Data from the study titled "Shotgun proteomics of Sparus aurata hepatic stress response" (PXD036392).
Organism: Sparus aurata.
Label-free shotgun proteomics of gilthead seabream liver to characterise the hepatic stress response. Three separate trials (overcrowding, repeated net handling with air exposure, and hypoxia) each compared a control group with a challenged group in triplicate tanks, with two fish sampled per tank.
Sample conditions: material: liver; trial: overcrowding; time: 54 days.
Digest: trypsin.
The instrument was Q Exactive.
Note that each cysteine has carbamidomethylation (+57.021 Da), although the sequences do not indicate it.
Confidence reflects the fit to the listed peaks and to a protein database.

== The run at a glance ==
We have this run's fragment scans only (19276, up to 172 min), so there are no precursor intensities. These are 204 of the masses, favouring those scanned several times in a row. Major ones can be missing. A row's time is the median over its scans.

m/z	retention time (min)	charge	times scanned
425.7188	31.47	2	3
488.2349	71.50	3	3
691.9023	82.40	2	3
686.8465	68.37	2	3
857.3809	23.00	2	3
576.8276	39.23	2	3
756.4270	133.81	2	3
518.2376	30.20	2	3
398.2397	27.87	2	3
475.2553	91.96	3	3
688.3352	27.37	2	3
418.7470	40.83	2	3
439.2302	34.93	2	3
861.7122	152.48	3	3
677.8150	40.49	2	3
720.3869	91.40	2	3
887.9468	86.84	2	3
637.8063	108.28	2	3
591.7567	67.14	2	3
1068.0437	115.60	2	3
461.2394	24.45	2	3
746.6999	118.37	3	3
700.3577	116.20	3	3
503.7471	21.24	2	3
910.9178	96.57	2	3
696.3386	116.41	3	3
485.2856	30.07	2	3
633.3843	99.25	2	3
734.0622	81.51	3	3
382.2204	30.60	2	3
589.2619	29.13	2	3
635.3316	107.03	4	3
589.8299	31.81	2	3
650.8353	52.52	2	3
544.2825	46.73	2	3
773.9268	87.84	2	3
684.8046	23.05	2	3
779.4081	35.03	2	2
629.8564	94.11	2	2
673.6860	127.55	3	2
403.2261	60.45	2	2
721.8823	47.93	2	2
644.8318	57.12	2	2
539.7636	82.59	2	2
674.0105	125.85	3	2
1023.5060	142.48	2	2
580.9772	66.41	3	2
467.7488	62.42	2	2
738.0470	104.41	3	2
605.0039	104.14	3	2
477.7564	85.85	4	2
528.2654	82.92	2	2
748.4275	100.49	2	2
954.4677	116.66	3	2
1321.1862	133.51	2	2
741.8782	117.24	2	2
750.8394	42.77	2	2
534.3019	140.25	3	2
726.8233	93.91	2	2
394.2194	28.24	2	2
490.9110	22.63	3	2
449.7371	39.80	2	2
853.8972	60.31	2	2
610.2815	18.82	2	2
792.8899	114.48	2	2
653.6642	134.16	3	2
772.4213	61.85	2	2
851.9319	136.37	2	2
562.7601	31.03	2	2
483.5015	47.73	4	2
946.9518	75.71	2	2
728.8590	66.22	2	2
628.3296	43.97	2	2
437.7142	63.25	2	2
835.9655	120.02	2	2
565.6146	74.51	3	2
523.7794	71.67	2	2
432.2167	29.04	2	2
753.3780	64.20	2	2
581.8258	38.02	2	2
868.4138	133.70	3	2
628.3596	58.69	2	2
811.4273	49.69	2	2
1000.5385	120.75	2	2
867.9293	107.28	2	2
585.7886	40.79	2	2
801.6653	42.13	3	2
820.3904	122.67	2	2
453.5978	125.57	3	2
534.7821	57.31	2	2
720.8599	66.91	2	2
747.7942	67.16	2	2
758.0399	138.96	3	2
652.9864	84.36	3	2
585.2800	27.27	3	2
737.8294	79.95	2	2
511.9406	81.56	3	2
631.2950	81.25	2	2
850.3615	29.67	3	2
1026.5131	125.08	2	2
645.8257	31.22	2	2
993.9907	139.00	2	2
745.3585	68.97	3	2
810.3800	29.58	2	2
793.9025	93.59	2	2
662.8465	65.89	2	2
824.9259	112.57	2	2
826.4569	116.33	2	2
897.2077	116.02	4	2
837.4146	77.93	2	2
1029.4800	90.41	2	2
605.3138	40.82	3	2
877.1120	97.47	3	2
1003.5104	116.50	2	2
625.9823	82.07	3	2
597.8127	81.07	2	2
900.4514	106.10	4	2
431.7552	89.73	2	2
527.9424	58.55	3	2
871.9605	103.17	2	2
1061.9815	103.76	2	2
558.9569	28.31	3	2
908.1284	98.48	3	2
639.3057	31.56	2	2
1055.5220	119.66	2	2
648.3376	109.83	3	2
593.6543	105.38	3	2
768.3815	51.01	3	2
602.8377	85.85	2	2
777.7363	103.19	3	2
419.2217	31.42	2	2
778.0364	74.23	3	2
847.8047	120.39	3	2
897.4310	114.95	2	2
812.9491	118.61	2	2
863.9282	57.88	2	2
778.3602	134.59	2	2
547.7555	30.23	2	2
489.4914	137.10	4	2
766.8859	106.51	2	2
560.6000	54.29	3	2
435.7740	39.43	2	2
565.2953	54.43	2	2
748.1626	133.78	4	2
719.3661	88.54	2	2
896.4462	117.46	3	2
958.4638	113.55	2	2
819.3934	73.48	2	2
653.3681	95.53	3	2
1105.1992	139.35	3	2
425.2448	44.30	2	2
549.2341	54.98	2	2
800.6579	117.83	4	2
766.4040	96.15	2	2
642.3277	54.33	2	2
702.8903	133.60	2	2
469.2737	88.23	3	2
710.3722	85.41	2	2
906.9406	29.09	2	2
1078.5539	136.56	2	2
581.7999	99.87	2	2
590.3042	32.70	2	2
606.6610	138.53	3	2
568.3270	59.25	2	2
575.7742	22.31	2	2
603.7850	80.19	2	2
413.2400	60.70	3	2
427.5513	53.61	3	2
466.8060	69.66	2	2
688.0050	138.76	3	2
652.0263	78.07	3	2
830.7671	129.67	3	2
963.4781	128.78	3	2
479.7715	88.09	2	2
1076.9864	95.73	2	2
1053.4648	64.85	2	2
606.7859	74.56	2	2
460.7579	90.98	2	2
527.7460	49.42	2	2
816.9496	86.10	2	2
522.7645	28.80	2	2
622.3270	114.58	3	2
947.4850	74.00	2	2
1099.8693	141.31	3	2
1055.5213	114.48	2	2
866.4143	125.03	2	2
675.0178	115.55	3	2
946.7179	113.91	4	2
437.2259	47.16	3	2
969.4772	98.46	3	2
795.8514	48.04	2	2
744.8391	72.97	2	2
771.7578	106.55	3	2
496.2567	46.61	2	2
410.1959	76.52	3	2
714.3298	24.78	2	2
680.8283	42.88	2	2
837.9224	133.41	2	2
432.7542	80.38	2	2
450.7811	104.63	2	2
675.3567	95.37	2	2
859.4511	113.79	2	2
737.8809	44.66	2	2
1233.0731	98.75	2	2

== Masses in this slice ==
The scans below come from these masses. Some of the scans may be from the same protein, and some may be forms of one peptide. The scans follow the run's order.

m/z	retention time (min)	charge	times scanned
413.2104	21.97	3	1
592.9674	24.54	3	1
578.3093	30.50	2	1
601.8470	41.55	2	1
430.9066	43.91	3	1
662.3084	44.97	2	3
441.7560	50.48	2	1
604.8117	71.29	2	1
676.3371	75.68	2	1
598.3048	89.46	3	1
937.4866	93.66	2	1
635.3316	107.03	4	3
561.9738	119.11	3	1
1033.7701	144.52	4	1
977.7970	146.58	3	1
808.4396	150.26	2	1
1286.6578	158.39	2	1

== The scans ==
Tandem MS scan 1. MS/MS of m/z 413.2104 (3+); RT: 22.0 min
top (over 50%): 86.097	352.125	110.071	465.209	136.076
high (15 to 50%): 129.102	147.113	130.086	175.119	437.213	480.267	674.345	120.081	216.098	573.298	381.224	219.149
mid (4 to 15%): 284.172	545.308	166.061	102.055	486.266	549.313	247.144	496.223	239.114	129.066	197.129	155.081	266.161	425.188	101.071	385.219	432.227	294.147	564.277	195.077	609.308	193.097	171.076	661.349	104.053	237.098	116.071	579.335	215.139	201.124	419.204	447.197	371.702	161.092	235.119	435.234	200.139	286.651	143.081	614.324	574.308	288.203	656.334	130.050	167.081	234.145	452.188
Marked peaks: 86.097 -> imm. L/I | 110.071 -> imm. H | 129.102 -> y1-H2O+ | 130.086 -> y1-NH3+ | 147.113 -> y1+ | 166.061 -> b1+ | 201.124 -> int VT | 237.098 -> b2+ | 239.114 -> int TH | 266.161 -> y2-H2O+ | 284.172 -> y2+ | 352.125 -> b3+ | 385.219 -> y3+ | 435.234 -> y8-NH3++ | 437.213 -> a4+ | 447.197 -> b4-H2O+ | 465.209 -> b4+ | 486.266 -> y4+ | 564.277 -> b5+ | 573.298 -> y5+ | 656.334 -> y6-H2O+ | 674.345 -> y6+
Peptide call: (fo)-HADLVTSTTHK
Confidence: high, 90%
Protein: Serine hydroxymethyltransferase (SHMT2, A0A671VP96)

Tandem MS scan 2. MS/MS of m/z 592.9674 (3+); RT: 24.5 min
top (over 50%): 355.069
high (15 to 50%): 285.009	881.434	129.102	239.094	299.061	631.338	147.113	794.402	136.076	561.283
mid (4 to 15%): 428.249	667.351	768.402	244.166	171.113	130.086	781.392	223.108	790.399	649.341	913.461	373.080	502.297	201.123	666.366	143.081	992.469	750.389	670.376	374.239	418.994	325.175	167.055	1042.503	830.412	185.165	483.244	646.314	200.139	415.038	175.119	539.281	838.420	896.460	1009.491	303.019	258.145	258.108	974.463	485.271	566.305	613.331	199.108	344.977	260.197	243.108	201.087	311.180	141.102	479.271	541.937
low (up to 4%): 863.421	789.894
Marked peaks: 129.102 -> y1-H2O+ | 130.086 -> y1-NH3+ | 136.076 -> imm. Y | 147.113 -> y1+ | 171.113 -> a2+ | 199.108 -> b2+ | 260.197 -> y2+ | 311.180 -> int PGR | 325.175 -> b7-H2O++ | 374.239 -> y3+ | 479.271 -> int PGRPA | 483.244 -> b10-H2O++ | 485.271 -> y4-NH3+ | 502.297 -> y4+ | 566.305 -> int PGRPAS | 613.331 -> y5-H2O+ | 631.338 -> y5+ | 649.341 -> b7-H2O+ | 667.351 -> b7+ | 750.389 -> b8-H2O+ | 768.402 -> b8+ | 789.894 -> y14++ | 794.402 -> y6+ | 838.420 -> y15++ | 863.421 -> y7-H2O+ | 881.434 -> y7+ | 896.460 -> b9+ | 992.469 -> y8-NH3+ | 1009.491 -> y8+
Peptide call: TPGRPASTQSYEQNIK
Confidence: very high, 99%
Protein: Eukaryotic translation initiation factor 4E type 2 (EIF4E2, A0A671WQD1)

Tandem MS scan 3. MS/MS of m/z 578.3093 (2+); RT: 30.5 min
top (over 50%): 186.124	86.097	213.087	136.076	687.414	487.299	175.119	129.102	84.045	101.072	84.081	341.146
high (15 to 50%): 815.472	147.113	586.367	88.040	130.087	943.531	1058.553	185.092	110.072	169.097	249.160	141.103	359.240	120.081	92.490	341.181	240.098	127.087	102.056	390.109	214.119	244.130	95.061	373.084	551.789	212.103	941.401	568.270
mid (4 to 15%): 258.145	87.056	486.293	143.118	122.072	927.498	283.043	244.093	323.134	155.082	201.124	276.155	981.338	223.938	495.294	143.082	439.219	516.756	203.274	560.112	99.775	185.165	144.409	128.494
Marked peaks: 84.045 -> imm. Q-NH3 | 86.097 -> imm. L/I | 88.040 -> imm. D | 101.072 -> imm. Q | 175.119 -> y1+ | 185.092 -> a2+ | 213.087 -> b2+ | 323.134 -> b3-H2O+ | 341.146 -> b3+ | 359.240 -> y3+ | 487.299 -> y4+ | 586.367 -> y5+ | 687.414 -> y6+ | 815.472 -> y7+ | 943.531 -> y8+ | 1058.553 -> y9+
Peptide call: PDQQTVQALR
Confidence: very high, 99%
Protein: Transketolase (TKT, A0A671VZ43)

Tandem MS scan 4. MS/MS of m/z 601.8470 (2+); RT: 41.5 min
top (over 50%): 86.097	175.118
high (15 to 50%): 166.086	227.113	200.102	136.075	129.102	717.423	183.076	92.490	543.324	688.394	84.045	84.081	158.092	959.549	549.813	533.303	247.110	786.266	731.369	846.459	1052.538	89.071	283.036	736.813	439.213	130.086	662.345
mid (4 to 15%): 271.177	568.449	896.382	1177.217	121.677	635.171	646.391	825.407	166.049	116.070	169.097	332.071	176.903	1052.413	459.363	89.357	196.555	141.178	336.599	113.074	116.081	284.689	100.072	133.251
Marked peaks: 84.045 -> imm. E-H2O | 86.097 -> imm. L/I | 158.092 -> y1-NH3+ | 175.118 -> y1+ | 227.113 -> b2-NH3+ | 271.177 -> y2-NH3+ | 549.813 -> y10-NH3++ | 646.391 -> y6+ | 717.423 -> y7+ | 731.369 -> b7+ | 846.459 -> y8+ | 959.549 -> y9+
Peptide call: SRLEASSLALR
Confidence: very high, 99%
Protein: IQ motif containing GTPase activating protein 2 (IQGAP2, A0A671TM12)

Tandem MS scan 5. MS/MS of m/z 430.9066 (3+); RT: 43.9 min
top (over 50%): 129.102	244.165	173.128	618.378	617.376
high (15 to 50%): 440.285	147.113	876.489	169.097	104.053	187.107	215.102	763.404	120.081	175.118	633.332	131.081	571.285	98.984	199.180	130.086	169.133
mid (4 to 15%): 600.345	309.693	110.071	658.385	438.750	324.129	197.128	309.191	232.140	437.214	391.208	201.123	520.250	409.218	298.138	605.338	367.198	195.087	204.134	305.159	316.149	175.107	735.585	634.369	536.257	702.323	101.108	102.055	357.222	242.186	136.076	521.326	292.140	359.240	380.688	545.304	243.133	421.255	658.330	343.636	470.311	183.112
Marked peaks: 101.108 -> imm. K | 102.055 -> imm. E | 110.071 -> imm. H | 129.102 -> y1-H2O+ | 130.086 -> y1-NH3+ | 147.113 -> y1+ | 187.107 -> a2+ | 215.102 -> b2+ | 244.165 -> y2+ | 292.140 -> int GHP | 298.138 -> int DSI-H2O | 316.149 -> int DSI | 324.129 -> int EGH | 391.208 -> int GHPV | 437.214 -> int LEGH | 438.750 -> y8++ | 440.285 -> y4+ | 634.369 -> y6+ | 763.404 -> y7+ | 876.489 -> y8+
Peptide call: VDSILEGHPVPK
Confidence: very high, 99%
Protein: Transketolase (TKT, A0A671VZ43)

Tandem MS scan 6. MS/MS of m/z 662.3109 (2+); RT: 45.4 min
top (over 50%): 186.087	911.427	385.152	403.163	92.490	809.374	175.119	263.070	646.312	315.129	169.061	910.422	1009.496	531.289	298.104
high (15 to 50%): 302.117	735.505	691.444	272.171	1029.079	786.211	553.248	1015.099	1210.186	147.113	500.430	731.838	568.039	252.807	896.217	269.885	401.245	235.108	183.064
Marked peaks: 169.061 -> b2-NH3+ | 175.119 -> y1+ | 186.087 -> b2+ | 298.104 -> b3-NH3+ | 315.129 -> b3+ | 531.289 -> y4+ | 646.312 -> y5+ | 809.374 -> y6+ | 910.422 -> y7+ | 1009.496 -> y8+
Peptide call: GQEVTYDLQDR
Confidence: very high, 99%
Protein: Serine hydroxymethyltransferase (SHMT2, A0A671VP96)

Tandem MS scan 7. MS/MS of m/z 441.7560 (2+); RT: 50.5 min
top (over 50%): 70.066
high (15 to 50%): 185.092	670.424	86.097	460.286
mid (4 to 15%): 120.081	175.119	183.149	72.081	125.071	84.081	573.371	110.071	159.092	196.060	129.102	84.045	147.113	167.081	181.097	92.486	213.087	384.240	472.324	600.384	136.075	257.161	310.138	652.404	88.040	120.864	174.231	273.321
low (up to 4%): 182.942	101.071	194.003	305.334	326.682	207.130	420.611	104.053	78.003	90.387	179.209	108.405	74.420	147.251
Marked peaks: 70.066 -> imm. P | 72.081 -> imm. V | 86.097 -> imm. L/I | 88.040 -> a1+ | 175.119 -> y1+ | 185.092 -> a2+ | 213.087 -> b2+ | 257.161 -> y2-NH3+ | 310.138 -> b3+ | 384.240 -> y7++ | 460.286 -> y4+ | 573.371 -> y5+ | 670.424 -> y6+
Peptide call: DPPLSVVR
Confidence: very high, 98%
Protein: IQ motif containing GTPase activating protein 2 (IQGAP2, A0A671TM12)

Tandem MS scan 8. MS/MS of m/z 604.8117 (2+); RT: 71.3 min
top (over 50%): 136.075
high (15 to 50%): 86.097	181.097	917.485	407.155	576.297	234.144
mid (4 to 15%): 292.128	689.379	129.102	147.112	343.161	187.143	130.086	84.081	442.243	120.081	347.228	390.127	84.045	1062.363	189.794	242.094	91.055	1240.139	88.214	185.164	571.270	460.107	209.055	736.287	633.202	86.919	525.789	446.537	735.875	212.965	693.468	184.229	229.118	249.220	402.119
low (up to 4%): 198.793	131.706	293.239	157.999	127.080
Marked peaks: 84.045 -> imm. Q-NH3 | 84.081 -> imm. K-NH3 | 86.097 -> imm. L/I | 129.102 -> y1-H2O+ | 130.086 -> y1-NH3+ | 136.075 -> imm. Y | 147.112 -> y1+ | 229.118 -> int DI | 234.144 -> y2+ | 292.128 -> b2+ | 343.161 -> int IND | 347.228 -> y3+ | 390.127 -> b3-NH3+ | 407.155 -> b3+ | 576.297 -> y5+ | 689.379 -> y6+ | 917.485 -> y8+
Peptide call: YQDIINDISK
Confidence: very high, 99%
Protein: IQ motif containing GTPase activating protein 2 (IQGAP2, A0A671TM12)

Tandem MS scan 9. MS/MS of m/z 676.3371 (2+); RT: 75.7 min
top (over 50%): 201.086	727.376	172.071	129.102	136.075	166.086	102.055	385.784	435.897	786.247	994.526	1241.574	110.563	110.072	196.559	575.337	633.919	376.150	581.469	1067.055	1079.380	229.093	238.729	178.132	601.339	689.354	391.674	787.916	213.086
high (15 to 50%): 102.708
Marked peaks: 102.055 -> imm. E | 129.102 -> y1-H2O+ | 172.071 -> b2+ | 229.093 -> b3+ | 727.376 -> y6+ | 994.526 -> y9+
Peptide call: NGGEPAVAFQFSK
Confidence: high, 90%
Protein: Heterogeneous nuclear ribonucleoprotein U (HNRNPU, A0A671WKQ2)

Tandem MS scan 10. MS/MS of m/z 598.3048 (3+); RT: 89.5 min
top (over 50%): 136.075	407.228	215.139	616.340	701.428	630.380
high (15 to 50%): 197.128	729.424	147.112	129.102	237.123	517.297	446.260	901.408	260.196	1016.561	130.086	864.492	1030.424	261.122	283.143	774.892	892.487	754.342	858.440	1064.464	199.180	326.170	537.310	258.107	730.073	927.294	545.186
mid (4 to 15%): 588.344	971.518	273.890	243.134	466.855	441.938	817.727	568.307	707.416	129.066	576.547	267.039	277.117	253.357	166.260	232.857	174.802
Marked peaks: 129.102 -> y1-H2O+ | 130.086 -> y1-NH3+ | 136.075 -> imm. Y | 147.112 -> y1+ | 261.122 -> y4-NH3++ | 407.228 -> y3+ | 588.344 -> a6+ | 616.340 -> b6+ | 701.428 -> a7+ | 729.424 -> b7+ | 754.342 -> y6+ | 864.492 -> a8+ | 892.487 -> b8+ | 901.408 -> y7+ | 1064.464 -> y8+
Peptide call: RISATSIYFESMPYK
Confidence: high, 90%
Protein: Serine hydroxymethyltransferase (SHMT2, A0A671VP96)

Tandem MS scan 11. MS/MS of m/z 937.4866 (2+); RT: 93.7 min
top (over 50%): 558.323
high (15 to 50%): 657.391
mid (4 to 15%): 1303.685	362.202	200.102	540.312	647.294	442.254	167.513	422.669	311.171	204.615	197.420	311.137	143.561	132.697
Marked peaks: 200.102 -> b2+ | 311.171 -> int PVN | 362.202 -> y3+ | 540.312 -> y5-H2O+ | 558.323 -> y5+ | 657.391 -> y6+ | 1303.685 -> y11+
Peptide call: AQNSGLFEQEIVPVNTK
Confidence: high, 90%
Protein: Acetyl-CoA acyltransferase 1 (ACAA1, A0A671VMM4)

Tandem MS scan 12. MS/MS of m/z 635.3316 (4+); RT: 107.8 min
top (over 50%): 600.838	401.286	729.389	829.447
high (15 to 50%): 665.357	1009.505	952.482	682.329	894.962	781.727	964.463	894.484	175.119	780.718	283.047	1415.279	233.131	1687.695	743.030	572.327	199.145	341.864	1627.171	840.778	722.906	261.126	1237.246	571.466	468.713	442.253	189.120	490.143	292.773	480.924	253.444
Marked peaks: 175.119 -> y1+ | 199.145 -> b2+ | 401.286 -> y3+ | 572.327 -> y9++ | 600.838 -> y10++ | 665.357 -> y11++ | 729.389 -> y12++ | 743.030 -> y19+++ | 780.718 -> y20+++ | 829.447 -> y14++ | 894.962 -> y15++ | 952.482 -> y16++ | 964.463 -> b9-H2O+
Peptide call: VVLGEHDMTVQEGTEQIRDILR
Confidence: very high, 99%
Protein: Proproteinase E-like (LOC115590847, A0A671WFH4)

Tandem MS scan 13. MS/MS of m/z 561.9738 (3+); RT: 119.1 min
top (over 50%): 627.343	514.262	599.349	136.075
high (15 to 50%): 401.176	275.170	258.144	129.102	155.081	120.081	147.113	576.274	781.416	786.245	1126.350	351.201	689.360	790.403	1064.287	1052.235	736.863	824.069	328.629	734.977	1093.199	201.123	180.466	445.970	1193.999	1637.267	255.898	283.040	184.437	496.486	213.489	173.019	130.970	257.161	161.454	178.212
Marked peaks: 129.102 -> y1-H2O+ | 147.113 -> y1+ | 257.161 -> y2-H2O+ | 258.144 -> y2-NH3+ | 275.170 -> y2+ | 401.176 -> b3+ | 514.262 -> b4+ | 576.274 -> y4+ | 599.349 -> a5+ | 627.343 -> b5+ | 689.360 -> y5+ | 781.416 -> b7+ | 790.403 -> y6+
Peptide call: RDELIPGLTLWDQK
Confidence: very high, 99%
Protein: B30.2/SPRY domain-containing protein (LOC115570826, A0A671Y2W6)

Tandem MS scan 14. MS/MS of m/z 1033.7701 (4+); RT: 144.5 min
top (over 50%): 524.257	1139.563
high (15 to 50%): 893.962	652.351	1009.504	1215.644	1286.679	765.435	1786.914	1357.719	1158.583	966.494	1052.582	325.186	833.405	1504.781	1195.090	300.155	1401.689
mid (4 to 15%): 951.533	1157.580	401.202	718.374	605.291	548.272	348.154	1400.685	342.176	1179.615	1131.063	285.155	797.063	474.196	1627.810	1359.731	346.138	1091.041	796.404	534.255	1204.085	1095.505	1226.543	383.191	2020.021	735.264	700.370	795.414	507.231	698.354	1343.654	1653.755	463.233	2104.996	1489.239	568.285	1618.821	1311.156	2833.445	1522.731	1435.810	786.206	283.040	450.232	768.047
Marked peaks: 285.155 -> int GIN | 300.155 -> b3+ | 325.186 -> int PNL | 342.176 -> int NVQ | 348.154 -> int PYS | 383.191 -> b4-H2O+ | 401.202 -> b4+ | 507.231 -> y4-NH3+ | 524.257 -> y4+ | 548.272 -> b5+ | 568.285 -> int PNLWG | 605.291 -> b6+ | 652.351 -> y5+ | 700.370 -> b7-H2O+ | 718.374 -> b7+ | 765.435 -> y6+ | 833.405 -> b8+ | 893.962 -> y16++ | 951.533 -> y8+ | 1009.504 -> y19++ | 1052.582 -> y9+ | 1091.041 -> y20++ | 1139.563 -> y21++ | 1157.580 -> b11+ | 1195.090 -> y22-NH3++ | 1215.644 -> y10+ | 1286.679 -> y11+ | 1343.654 -> b12+ | 1357.719 -> y12+ | 1400.685 -> b13+ | 1401.689 -> b13+ M+1 | 1504.781 -> y13+ | 1618.821 -> y14+ | 1627.810 -> b15+ | 1786.914 -> y16+
Peptide call: ALDTFGLDPNLWGINVQPYSGSPANFAAYTSVLKPHDR
Confidence: very high, 99%
Protein: Serine hydroxymethyltransferase (SHMT2, A0A671VP96)

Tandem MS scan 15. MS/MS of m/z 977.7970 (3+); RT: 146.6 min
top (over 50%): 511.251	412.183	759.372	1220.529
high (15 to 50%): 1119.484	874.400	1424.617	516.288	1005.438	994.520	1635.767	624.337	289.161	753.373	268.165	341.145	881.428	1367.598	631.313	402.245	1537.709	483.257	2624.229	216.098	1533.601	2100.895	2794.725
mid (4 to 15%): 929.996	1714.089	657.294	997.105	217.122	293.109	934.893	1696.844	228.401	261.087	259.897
Marked peaks: 216.098 -> int TN | 268.165 -> int PLG | 289.161 -> y2+ | 341.145 -> b3+ | 402.245 -> y3+ | 412.183 -> b4+ | 483.257 -> a5+ | 511.251 -> b5+ | 516.288 -> y4+ | 624.337 -> b6+ | 631.313 -> y5+ | 753.373 -> b7+ | 759.372 -> y6+ | 874.400 -> y7+ | 881.428 -> b8+ | 994.520 -> b9+ | 1005.438 -> y8+ | 1119.484 -> y9+ | 1220.529 -> y10+ | 1367.598 -> y11+ | 1424.617 -> y12+ | 1537.709 -> y13+
Peptide call: DPQAVIEQLTDSPLGFTNMDQDNLNR
Confidence: very high, 99%
Protein: IQ motif containing GTPase activating protein 2 (IQGAP2, A0A671TM12)

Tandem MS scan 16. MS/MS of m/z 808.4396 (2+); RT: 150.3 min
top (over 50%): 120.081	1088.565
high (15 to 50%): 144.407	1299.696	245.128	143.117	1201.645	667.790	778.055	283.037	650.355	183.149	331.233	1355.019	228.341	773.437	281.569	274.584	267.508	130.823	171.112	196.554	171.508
Marked peaks: 120.081 -> imm. F | 143.117 -> a2+ | 171.112 -> b2+ | 331.233 -> y3+ | 773.437 -> y7+ | 1088.565 -> y9+ | 1201.645 -> y10+
Peptide call: AVFPLWEELAEALK
Confidence: high, 90%
Protein: Zgc:136472 (zgc:136472, A0A671XCP7)

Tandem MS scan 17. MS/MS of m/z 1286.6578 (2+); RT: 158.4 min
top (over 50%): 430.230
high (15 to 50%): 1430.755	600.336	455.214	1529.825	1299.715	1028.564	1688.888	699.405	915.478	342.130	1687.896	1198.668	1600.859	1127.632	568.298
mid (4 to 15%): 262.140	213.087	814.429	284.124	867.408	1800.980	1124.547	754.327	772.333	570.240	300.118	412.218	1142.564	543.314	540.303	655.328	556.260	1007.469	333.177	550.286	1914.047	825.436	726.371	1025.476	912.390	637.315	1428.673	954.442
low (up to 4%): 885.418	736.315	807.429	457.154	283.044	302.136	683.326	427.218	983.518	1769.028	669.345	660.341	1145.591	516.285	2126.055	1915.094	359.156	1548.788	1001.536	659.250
Marked peaks: 213.087 -> int PD | 262.140 -> y2+ | 284.124 -> int PAD | 300.118 -> b3-H2O+ | 333.177 -> y3+ | 342.130 -> int PDE | 412.218 -> y4-H2O+ | 430.230 -> y4+ | 455.214 -> int PDEL | 543.314 -> y5+ | 568.298 -> int PDELL | 600.336 -> y6+ | 655.328 -> int PDELLS | 659.250 -> b6+ | 699.405 -> y7+ | 754.327 -> b7-H2O+ | 772.333 -> b7+ | 814.429 -> y8+ | 867.408 -> b8-H2O+ | 885.418 -> b8+ | 915.478 -> y9+ | 954.442 -> b9-H2O+ | 1025.476 -> b10-H2O+ | 1028.564 -> y10+ | 1124.547 -> b11-H2O+ | 1127.632 -> y11+ | 1142.564 -> b11+ | 1198.668 -> y12+ | 1299.715 -> y13+ | 1430.755 -> y14+ | 1529.825 -> y15+ | 1600.859 -> y16+ | 1687.896 -> y17+ | 1688.888 -> y17+ M+1 | 1800.980 -> y18+ | 1914.047 -> y19+
Peptide call: DTTPDELLSAVMTAVLTDVGLPADK
Confidence: very high, 99%
Protein: Acetyl-CoA acyltransferase 1 (ACAA1, A0A671VMM4)

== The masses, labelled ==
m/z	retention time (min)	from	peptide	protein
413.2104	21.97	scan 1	(fo)-HADLVTSTTHK	SHMT2
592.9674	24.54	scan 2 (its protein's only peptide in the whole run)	TPGRPASTQSYEQNIK	EIF4E2 (rests on one peptide)
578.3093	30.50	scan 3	PDQQTVQALR	TKT
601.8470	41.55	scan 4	SRLEASSLALR	IQGAP2
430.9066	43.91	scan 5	VDSILEGHPVPK	TKT
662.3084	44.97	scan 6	GQEVTYDLQDR	SHMT2
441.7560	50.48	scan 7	DPPLSVVR	IQGAP2
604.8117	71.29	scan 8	YQDIINDISK	IQGAP2
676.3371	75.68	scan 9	NGGEPAVAFQFSK	HNRNPU
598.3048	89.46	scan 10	RISATSIYFESMPYK	SHMT2
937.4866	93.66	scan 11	AQNSGLFEQEIVPVNTK	ACAA1
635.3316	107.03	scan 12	VVLGEHDMTVQEGTEQIRDILR	Proproteinase E-like (A0A671WFH4)
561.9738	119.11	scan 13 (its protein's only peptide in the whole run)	RDELIPGLTLWDQK	B30.2/SPRY domain-containing protein (A0A671Y2W6) (rests on one peptide)
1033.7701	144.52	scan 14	ALDTFGLDPNLWGINVQPYSGSPANFAAYTSVLKPHDR	SHMT2
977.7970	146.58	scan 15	DPQAVIEQLTDSPLGFTNMDQDNLNR	IQGAP2
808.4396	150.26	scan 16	AVFPLWEELAEALK	Zgc:136472 (A0A671XCP7)
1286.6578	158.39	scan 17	DTTPDELLSAVMTAVLTDVGLPADK	ACAA1

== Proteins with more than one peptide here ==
- Scans 1, 6, 10 and 14: 4 peptides of Serine hydroxymethyltransferase (SHMT2, A0A671VP96). These scans cover residues 170-207, 229-243, 317-327 and 350-360 of its 550 residues.
- Scans 3 and 5: 2 peptides of Transketolase (TKT, A0A671VZ43). These scans cover residues 7-16 and 103-114 of its 628 residues.
- Scans 4, 7, 8 and 15: 4 peptides of IQ motif containing GTPase activating protein 2 (IQGAP2, A0A671TM12). These scans cover residues 480-505, 866-873, 1131-1141 and 1482-1491 of its 1662 residues.
- Scans 11 and 17: 2 peptides of Acetyl-CoA acyltransferase 1 (ACAA1, A0A671VMM4). These scans cover residues 56-80 and 211-227 of its 422 residues.